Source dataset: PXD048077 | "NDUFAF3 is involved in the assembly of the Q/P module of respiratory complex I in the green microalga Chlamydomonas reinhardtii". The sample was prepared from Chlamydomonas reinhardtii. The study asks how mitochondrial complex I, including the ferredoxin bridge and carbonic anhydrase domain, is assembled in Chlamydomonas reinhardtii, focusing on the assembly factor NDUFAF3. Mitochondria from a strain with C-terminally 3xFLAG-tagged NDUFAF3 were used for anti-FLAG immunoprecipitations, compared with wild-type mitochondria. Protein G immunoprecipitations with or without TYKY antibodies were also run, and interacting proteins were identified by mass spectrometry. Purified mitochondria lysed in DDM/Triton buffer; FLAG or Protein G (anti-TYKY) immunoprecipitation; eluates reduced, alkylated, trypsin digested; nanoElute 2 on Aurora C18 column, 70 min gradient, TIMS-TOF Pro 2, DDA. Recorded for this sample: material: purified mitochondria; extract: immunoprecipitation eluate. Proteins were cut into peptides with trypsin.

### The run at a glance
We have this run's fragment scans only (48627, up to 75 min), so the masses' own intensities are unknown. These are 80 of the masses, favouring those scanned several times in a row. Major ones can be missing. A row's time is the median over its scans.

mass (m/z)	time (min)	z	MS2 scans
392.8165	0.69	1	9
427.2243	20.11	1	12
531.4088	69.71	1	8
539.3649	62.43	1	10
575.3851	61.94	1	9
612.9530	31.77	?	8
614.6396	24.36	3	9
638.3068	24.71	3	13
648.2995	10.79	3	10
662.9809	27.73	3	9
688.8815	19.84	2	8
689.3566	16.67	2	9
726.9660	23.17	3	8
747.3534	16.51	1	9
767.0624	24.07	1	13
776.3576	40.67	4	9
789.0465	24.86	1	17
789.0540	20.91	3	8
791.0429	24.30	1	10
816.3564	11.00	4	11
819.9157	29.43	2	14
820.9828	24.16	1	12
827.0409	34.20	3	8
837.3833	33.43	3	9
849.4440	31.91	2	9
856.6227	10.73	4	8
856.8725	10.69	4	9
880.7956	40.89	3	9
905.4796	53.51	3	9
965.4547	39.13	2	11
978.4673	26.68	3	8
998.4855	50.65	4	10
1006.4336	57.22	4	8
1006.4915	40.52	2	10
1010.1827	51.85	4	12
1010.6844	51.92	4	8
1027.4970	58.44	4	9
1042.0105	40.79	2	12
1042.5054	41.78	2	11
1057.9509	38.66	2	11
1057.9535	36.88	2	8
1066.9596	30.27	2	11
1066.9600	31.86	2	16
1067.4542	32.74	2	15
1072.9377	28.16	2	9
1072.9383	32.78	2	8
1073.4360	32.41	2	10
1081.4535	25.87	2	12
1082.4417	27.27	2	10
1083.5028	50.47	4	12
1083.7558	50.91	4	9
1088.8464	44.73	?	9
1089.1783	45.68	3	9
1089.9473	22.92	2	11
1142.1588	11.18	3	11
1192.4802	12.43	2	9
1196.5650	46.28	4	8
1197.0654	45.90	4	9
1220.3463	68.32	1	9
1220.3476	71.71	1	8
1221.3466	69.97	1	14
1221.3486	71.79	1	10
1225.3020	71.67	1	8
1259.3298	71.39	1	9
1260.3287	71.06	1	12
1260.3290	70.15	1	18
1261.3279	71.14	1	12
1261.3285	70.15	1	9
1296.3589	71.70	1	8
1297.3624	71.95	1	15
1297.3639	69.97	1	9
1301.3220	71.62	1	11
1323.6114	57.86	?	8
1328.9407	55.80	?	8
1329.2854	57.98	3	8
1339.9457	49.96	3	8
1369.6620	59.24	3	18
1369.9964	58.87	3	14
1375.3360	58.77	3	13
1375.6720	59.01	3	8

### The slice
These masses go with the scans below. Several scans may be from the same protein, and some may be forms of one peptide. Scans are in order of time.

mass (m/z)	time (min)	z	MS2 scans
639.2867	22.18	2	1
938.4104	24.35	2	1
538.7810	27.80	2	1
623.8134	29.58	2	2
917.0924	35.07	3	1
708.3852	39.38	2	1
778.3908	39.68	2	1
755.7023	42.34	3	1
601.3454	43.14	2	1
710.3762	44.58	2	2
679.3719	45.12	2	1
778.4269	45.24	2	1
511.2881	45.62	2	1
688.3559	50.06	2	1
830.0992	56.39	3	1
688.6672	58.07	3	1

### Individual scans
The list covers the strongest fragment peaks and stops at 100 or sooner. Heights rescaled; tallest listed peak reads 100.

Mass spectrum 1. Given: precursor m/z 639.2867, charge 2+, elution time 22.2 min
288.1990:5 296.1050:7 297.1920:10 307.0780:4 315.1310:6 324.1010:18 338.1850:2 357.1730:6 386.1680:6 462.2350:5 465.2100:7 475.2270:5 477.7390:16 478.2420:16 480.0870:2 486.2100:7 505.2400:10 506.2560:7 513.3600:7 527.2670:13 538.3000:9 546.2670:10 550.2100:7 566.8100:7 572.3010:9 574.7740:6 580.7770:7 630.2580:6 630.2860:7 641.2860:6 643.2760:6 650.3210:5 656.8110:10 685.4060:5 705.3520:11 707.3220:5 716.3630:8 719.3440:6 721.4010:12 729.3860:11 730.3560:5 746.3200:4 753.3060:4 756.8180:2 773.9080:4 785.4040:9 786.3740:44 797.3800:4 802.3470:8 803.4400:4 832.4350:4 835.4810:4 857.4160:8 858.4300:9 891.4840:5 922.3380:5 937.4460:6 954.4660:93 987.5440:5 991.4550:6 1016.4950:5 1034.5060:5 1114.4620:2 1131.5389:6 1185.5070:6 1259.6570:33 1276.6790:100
Interpreted peaks:
y_2 +YR	338.1850
y_4 +YE	630.2860
y_6 +GV	786.3740
y_7 +A	857.4160
y_8 +P	954.4660
y_8 2+	477.7390
b_2 +YC(cam)	324.1010
y_8-NH3	937.4460
a_2	296.1050
y_8 2+ isotope	478.2420
Top candidate: YC(cam)PAGVYEYR
Confidence in the match: high

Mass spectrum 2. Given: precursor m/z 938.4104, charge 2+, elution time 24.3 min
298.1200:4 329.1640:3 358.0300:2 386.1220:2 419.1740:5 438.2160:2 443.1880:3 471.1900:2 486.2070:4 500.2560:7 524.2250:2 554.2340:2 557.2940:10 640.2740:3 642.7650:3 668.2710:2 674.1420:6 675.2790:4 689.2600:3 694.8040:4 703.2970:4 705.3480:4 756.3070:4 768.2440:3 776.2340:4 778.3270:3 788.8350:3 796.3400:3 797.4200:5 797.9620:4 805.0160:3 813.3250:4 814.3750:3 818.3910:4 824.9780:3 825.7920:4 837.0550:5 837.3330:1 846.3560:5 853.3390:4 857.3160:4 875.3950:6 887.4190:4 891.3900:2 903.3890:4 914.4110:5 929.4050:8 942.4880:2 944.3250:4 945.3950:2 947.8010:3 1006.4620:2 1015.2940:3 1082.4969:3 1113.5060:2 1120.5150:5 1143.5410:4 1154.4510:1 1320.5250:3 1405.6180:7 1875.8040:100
Interpreted peaks:
y_6	500.2560
y_10	818.3910
y_11 +G	875.3950
y_12 +M	1006.4620
y_14 +GG	1120.5150
y_17 +PGM	1405.6180
y_17 2+	703.2970
y_20 2+ +GGG	788.8350
b_8	471.1900
b_11 +PGM	756.3070
b_12 +G	813.3250
y_17-NH3 2+	694.8040
y_22-NH3 2+	837.3330
b_17-H2O	1154.4510
parent-H2O 2+	929.4050
Top candidate: AGGGGGGGPGMGGMGGGFGPGGGGR
Confidence in the match: fairly high

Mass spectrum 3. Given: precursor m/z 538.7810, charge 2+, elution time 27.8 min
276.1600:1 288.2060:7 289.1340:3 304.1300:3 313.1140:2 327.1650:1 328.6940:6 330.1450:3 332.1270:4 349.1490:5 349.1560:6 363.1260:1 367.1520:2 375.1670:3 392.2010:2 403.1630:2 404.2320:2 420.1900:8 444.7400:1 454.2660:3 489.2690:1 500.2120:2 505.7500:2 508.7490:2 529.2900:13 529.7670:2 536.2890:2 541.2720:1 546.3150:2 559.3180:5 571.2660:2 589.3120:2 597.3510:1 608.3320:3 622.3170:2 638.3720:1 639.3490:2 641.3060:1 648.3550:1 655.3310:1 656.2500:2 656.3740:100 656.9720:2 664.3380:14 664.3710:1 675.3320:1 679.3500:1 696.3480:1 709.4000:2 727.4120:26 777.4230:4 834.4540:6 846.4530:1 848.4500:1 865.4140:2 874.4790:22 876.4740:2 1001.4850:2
Interpreted peaks:
y_2 +LR	288.2060
y_5 +GVD	559.3180
y_6 +P	656.3740
y_6 2+	328.6940
y_7 +A	727.4120
y_8 +F	874.4790
b_3 +SNF	349.1490
b_4 +A	420.1900
y_6-H2O	638.3720
y_6-NH3	639.3490
y_7-H2O	709.4000
b_3-NH3	332.1270
b_4-NH3	403.1630
b_5-NH3	500.2120
b_7-H2O	655.3310
parent-NH3 2+	529.7670
Top candidate: SNFAPGVDLR as its M+1 isotope
Confidence in the match: high

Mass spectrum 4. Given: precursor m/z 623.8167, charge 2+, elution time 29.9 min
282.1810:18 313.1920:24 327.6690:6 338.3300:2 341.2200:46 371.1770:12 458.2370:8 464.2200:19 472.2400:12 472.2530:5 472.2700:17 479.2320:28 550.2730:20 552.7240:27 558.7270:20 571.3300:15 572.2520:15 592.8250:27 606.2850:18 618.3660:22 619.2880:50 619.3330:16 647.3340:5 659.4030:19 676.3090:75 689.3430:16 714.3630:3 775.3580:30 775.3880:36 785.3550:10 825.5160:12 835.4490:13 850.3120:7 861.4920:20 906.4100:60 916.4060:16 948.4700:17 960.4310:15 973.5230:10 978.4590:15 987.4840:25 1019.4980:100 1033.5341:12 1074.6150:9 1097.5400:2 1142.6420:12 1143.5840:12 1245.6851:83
Interpreted peaks:
y_6	619.2880
y_7 +G	676.3090
y_8 +V	775.3880
y_9 +M	906.4100
y_10 +L	1019.4980
b_3 +NIL	341.2200
b_4 +M	472.2530
b_5 +V	571.3300
Top candidate: NILMVGPTGC(cam)GK
Confidence in the match: fairly high

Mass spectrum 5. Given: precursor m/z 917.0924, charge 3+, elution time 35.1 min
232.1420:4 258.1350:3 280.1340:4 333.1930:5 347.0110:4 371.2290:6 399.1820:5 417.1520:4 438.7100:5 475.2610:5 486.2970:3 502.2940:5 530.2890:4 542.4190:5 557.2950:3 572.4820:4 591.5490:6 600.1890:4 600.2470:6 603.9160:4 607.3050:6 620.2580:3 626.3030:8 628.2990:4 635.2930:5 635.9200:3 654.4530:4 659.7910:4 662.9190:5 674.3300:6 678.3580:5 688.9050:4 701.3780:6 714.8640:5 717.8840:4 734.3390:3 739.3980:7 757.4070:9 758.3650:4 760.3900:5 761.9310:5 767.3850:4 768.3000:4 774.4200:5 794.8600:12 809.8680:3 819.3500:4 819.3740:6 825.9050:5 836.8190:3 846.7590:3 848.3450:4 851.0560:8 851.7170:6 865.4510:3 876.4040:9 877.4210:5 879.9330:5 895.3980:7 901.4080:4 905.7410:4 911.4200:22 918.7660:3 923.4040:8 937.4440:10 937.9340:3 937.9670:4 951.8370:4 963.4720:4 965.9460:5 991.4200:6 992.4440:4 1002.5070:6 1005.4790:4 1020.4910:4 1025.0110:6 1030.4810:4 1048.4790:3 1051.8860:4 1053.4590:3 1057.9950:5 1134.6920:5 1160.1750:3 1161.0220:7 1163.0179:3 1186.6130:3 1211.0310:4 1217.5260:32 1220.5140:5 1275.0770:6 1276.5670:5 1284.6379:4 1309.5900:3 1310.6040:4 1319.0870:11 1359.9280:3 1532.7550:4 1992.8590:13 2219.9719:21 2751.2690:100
Interpreted peaks:
y_2 +GR	232.1420
y_3 +T	333.1930
y_5 +AA	475.2610
y_6 +C(cam)	635.2930
y_8 +PS	819.3740
y_9 +G	876.4040
y_9 2+	438.7100
y_10 +D	991.4200
y_12 +PE	1217.5260
y_15 2+ +KEN	794.8600
y_18 +C(cam)MI	1992.8590
y_19 2+ +L	1053.4590
y_20 +N	2219.9719
y_21 2+ +T	1161.0220
y_23 2+ +LD	1275.0770
b_5	530.2890
b_7 +NL	757.4070
b_9 +C(cam)M	1048.4790
b_13	1532.7550
b_15 2+ +PE	879.9330
b_16 2+ +D	937.4440
b_17 2+ +G	965.9460
b_19 2+ +PS	1057.9950
y_24-H2O 2+	1309.5900
b_6-H2O	626.3030
b_7-H2O	739.3980
b_9-H2O	1030.4810
b_13-NH3 2+	758.3650
b_18-H2O 2+	1005.4790
a_9	1020.4910
parent-NH3 3+	911.4200
IKE internal	371.2290
Top candidate: ISLDTNLC(cam)MIKENPEDGPSC(cam)AATGR
Confidence in the match: high

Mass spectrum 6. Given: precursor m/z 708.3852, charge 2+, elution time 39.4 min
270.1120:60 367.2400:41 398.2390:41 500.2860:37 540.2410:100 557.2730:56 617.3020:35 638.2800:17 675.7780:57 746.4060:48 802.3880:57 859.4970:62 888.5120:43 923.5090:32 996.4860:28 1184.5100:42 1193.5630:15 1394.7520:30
Interpreted peaks:
y_4	500.2860
y_6 +FV	746.4060
y_7 +L	859.4970
b_7	557.2730
b_7-NH3	540.2410
ANVL internal	398.2390
Top candidate: SGGAANVLFVPVER
Confidence in the match: low

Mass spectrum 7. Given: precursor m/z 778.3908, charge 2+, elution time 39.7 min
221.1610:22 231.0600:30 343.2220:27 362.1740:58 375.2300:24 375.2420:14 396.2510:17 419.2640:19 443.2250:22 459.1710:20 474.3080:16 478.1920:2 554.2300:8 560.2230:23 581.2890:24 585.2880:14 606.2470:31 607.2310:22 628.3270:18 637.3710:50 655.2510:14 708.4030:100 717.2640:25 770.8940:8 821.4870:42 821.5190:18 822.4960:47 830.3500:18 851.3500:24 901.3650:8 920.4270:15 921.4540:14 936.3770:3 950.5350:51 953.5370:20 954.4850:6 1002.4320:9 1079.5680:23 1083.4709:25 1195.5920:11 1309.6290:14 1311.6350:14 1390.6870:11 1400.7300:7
Interpreted peaks:
y_3 +VTR	375.2300
y_4 +V	474.3080
y_5 +Y	637.3710
y_6 +A	708.4030
y_7 +L	821.4870
y_8 +E	950.5350
y_9 +E	1079.5680
y_11 +DD	1309.6290
b_3 +FVD	362.1740
b_5 +DE	606.2470
y_12-H2O	1390.6870
b_6-H2O	717.2640
b_7-H2O	830.3500
DD internal	231.0600
VDDE internal	459.1710
Top candidate: FVDDEELAYVVTR
Confidence in the match: high

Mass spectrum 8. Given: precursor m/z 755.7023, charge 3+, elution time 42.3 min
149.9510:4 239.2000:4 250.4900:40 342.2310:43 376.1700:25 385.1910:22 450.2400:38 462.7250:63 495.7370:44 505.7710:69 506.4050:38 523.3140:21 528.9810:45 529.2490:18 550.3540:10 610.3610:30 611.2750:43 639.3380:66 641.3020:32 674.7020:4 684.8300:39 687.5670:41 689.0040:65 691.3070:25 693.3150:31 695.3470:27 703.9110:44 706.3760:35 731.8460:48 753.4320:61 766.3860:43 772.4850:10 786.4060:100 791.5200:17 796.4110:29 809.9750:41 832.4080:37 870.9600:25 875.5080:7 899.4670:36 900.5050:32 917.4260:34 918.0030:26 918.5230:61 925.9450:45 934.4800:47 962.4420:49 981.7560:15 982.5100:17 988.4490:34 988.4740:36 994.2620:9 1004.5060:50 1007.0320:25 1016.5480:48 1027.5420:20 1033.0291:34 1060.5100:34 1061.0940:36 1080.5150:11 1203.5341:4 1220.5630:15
Interpreted peaks:
y_5	639.3380
y_6 +F	786.4060
y_7 2+ +L	450.2400
y_8 +Q	1027.5420
y_13 2+	796.4110
y_17 3+	689.0040
b_8	917.4260
b_9 +A	988.4490
y_6-NH3 2+	385.1910
y_8-NH3 2+	505.7710
y_18-H2O 2+	1080.5150
b_11-H2O	1220.5630
b_11-NH3 2+	611.2750
b_13-NH3 2+	731.8460
Top candidate: SLSQEEKDAYSQLFTEVYK
Confidence in the match: fairly high

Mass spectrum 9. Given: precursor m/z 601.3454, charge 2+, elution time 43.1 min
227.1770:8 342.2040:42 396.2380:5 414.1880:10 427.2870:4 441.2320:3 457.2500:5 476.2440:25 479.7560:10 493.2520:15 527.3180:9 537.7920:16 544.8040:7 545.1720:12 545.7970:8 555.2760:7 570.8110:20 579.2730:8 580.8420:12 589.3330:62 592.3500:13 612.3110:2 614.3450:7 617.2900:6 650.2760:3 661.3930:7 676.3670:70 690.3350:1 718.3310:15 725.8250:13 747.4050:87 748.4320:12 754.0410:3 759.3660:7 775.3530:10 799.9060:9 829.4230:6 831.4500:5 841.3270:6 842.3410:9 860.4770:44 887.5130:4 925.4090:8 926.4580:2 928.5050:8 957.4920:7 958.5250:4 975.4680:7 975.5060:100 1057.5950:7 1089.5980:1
Interpreted peaks:
y_4	476.2440
y_5 +L	589.3330
y_6 +S	676.3670
y_7 +A	747.4050
y_9 +DL	975.5060
y_10 2+ +L	544.8040
b_2 +LL	227.1770
b_3 +D	342.2040
b_9	928.5050
Top candidate: LLDLASLDSVR
Confidence in the match: high

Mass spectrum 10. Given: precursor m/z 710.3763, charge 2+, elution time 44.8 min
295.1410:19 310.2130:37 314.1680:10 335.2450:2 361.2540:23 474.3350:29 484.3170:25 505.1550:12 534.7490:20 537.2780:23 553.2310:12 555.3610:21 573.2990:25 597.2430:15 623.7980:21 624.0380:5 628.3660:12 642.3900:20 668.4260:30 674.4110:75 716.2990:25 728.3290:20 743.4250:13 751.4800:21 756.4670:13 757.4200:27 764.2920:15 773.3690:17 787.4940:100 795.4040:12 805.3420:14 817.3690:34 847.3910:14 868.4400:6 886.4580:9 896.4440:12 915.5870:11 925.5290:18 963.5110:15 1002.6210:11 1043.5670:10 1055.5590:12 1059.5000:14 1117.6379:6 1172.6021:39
Interpreted peaks:
y_4	474.3350
y_6 +AE	674.4110
y_7 +L	787.4940
y_8 +K	915.5870
y_9 +S	1002.6210
y_10 +D	1117.6379
b_4	505.1550
b_7 +KLA	817.3690
b_9 +EL	1059.5000
b_10 +L	1172.6021
b_6-H2O	728.3290
Top candidate: (ac)-MEDSKLAELLTK
Confidence in the match: high

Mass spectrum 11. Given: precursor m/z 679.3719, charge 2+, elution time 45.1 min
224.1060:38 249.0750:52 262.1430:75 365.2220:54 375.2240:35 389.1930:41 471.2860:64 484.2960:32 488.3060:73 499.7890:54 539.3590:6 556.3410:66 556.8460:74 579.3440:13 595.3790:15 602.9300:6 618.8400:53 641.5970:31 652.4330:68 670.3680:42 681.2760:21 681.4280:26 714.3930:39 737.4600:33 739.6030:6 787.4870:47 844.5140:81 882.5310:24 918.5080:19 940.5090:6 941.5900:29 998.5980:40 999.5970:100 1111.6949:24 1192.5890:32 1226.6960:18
Interpreted peaks:
y_2 +DK	262.1430
y_3 +L	375.2240
y_4 +L	488.3060
y_7 +SVI	787.4870
y_8 +G	844.5140
y_9 2+ +P	471.2860
y_10 +G	998.5980
y_10 2+	499.7890
y_11 2+ +L	556.3410
y_12 +D	1226.6960
parent-H2O 2+	670.3680
y_11 2+ isotope	556.8460
Top candidate: MDLGPGSVILLDK
Confidence in the match: high

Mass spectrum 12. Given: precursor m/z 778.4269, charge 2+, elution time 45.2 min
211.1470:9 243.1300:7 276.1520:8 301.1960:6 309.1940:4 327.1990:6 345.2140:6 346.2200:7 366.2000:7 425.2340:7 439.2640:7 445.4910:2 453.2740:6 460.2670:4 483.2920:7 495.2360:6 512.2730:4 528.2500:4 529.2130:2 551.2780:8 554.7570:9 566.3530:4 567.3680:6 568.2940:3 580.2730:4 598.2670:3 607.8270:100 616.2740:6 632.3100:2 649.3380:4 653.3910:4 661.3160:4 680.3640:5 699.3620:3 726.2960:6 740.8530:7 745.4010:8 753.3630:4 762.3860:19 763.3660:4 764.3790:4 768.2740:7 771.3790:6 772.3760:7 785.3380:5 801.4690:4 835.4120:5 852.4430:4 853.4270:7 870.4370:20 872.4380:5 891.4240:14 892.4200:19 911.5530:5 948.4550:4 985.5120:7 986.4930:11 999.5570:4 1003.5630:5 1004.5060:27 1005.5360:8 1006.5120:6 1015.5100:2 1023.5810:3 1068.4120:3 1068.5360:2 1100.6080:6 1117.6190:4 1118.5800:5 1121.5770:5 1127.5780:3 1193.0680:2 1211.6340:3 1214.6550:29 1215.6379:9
Interpreted peaks:
y_3 +PTK	345.2140
y_7	762.3860
y_8 +E	891.4240
y_9 +I	1004.5060
y_11 +PI	1214.6550
y_11 2+	607.8270
b_11	1211.6340
y_3-H2O	327.1990
y_9-H2O	986.4930
PIIE internal	453.2740
Top candidate: DLLPIIEGC(cam)TVPTK
Confidence in the match: fairly high

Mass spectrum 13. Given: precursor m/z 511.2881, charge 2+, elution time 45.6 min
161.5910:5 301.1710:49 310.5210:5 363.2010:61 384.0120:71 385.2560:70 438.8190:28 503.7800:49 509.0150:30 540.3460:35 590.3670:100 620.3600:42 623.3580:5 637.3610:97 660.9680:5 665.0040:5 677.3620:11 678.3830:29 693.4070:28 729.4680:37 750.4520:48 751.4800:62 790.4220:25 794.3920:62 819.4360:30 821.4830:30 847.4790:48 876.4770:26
Interpreted peaks: no ion series assigned
Top candidate: not identified

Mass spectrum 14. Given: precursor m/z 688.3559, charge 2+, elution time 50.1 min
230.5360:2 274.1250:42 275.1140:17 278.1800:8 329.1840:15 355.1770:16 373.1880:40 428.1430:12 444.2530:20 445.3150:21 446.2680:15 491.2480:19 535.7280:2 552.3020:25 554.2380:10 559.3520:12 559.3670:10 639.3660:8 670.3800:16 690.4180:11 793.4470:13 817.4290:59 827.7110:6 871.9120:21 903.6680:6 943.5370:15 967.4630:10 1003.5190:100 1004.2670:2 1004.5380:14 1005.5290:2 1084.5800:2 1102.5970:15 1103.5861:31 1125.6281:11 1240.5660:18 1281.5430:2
Interpreted peaks:
y_4	446.2680
y_5 +L	559.3520
y_7 +EE	817.4290
y_8 +W	1003.5190
y_9 +V	1102.5970
b_3 +SWV	373.1880
y_6-H2O	670.3800
y_9-H2O	1084.5800
b_3-H2O	355.1770
Top candidate: SWVWEELTAVR
Confidence in the match: high

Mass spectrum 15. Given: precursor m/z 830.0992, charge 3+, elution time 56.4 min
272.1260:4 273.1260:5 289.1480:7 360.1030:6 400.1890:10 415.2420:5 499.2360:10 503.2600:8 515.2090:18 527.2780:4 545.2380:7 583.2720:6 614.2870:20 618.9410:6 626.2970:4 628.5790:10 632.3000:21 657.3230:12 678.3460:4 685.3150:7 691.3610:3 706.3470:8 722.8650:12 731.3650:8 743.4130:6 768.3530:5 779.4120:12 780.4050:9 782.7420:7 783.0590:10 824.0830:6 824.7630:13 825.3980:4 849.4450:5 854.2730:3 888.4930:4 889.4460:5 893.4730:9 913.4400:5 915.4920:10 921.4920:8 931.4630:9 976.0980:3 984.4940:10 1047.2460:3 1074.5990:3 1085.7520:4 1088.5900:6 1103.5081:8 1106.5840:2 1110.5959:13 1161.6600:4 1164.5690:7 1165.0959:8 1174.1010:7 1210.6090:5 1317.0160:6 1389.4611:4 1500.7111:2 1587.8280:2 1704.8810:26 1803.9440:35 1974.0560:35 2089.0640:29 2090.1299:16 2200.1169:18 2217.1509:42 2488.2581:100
Interpreted peaks:
y_5	503.2600
y_6 +E	632.3000
y_7 +V	731.3650
y_13 2+	722.8650
y_14 2+ +I	779.4120
y_15 +F	1704.8810
y_16 +V	1803.9440
y_18 +GI	1974.0560
y_19 +D	2089.0640
y_20 +Q	2217.1509
b_3 +AAE	272.1260
b_4 +Q	400.1890
b_5 +D	515.2090
b_7 +GI	685.3150
b_9 +VF	931.4630
y_6-H2O	614.2870
y_16-H2O 2+	893.4730
y_20-NH3	2200.1169
y_21-H2O 2+	1164.5690
y_21-NH3 2+	1165.0959
b_9-H2O	913.4400
b_18-H2O 2+	984.4940
a_7	657.3230
parent-H2O 3+	824.0830
parent	2488.2581
Top candidate: AAEQDGIVFIDEIDKIVEPSSGR
Confidence in the match: fairly high

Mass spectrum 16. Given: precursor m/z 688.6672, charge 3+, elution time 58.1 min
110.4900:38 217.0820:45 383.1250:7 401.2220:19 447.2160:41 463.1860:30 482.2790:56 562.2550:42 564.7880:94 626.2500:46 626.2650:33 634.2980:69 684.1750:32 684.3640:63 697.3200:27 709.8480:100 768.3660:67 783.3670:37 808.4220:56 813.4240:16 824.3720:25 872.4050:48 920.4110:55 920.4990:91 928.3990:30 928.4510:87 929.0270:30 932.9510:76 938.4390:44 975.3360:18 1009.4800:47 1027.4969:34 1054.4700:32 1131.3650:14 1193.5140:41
Interpreted peaks:
y_4	482.2790
y_6 +AM	684.3640
y_9 +VDE	1027.4969
y_12 2+ +EYV	709.8480
y_13 2+ +F	783.3670
y_16 2+ +LDA	932.9510
b_9	938.4390
y_9-H2O	1009.4800
b_9-H2O	920.4110
DAFE internal	463.1860
Top candidate: AAGLDAFEYVVDEAMVHAR
Confidence in the match: fairly high

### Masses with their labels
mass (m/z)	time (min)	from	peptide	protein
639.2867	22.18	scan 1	YC(cam)PAGVYEYR	Electron transfer flavoprotein-ubiquinone oxidoreductase (A0A2K3E1J5)
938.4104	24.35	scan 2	AGGGGGGGPGMGGMGGGFGPGGGGR	Uncharacterized protein (A0A2K3E3L7)
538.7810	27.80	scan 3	SNFAPGVDLR as its M+1 isotope	Electron transfer flavoprotein-ubiquinone oxidoreductase (A0A2K3E1J5)
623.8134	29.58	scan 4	NILMVGPTGC(cam)GK	Uncharacterized protein (A0A2K3E3L7)
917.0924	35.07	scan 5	ISLDTNLC(cam)MIKENPEDGPSC(cam)AATGR	SPX domain-containing protein (A0A2K3DF66)
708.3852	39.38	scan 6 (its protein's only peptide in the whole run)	SGGAANVLFVPVER (uncertain)	Uncharacterized protein (A0A2K3CXH7), if the peptide is right (rests on one peptide)
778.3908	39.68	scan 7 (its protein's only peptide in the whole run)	FVDDEELAYVVTR	Ubiquinone biosynthesis protein COQ4 homolog, mitochondrial (A0A2K3DVY4) (rests on one peptide)
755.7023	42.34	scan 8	SLSQEEKDAYSQLFTEVYK	SPX domain-containing protein (A0A2K3DF66)
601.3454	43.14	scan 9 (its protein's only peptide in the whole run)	LLDLASLDSVR	Uncharacterized protein (A0A2K3D8N5) (rests on one peptide)
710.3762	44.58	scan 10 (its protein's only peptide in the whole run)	(ac)-MEDSKLAELLTK	PI31 proteasome regulator N-terminal domain-containing protein (A8HZ62) (rests on one peptide)
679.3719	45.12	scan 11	MDLGPGSVILLDK	Uncharacterized protein (A0A2K3E3L7)
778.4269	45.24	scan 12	DLLPIIEGC(cam)TVPTK	Uncharacterized protein (A0A2K3E3L7)
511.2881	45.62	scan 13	no label	-
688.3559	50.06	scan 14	SWVWEELTAVR	Electron transfer flavoprotein-ubiquinone oxidoreductase (A0A2K3E1J5)
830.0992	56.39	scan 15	AAEQDGIVFIDEIDKIVEPSSGR	Uncharacterized protein (A0A2K3E3L7)
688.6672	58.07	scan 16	AAGLDAFEYVVDEAMVHAR	Uncharacterized protein (A0A2K3E3L7)

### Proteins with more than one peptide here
- Scans 1, 3 and 14: 3 peptides of Electron transfer flavoprotein-ubiquinone oxidoreductase (CHLRE_02g094300v5, A0A2K3E1J5). These scans cover residues 164-173, 376-386 and 493-502 of its 549 residues.
- Scans 2, 4, 11, 12, 15 and 16: 6 peptides of Uncharacterized protein (CHLRE_02g147850v5, A0A2K3E3L7). These scans cover residues 258-269, 400-412, 425-449, 488-510, 524-537 and 663-681 of its 696 residues.
- Scans 5 and 8: 2 peptides of SPX domain-containing protein (CHLRE_09g402775v5, A0A2K3DF66). These scans cover residues 336-354 and 384-408 of its 778 residues.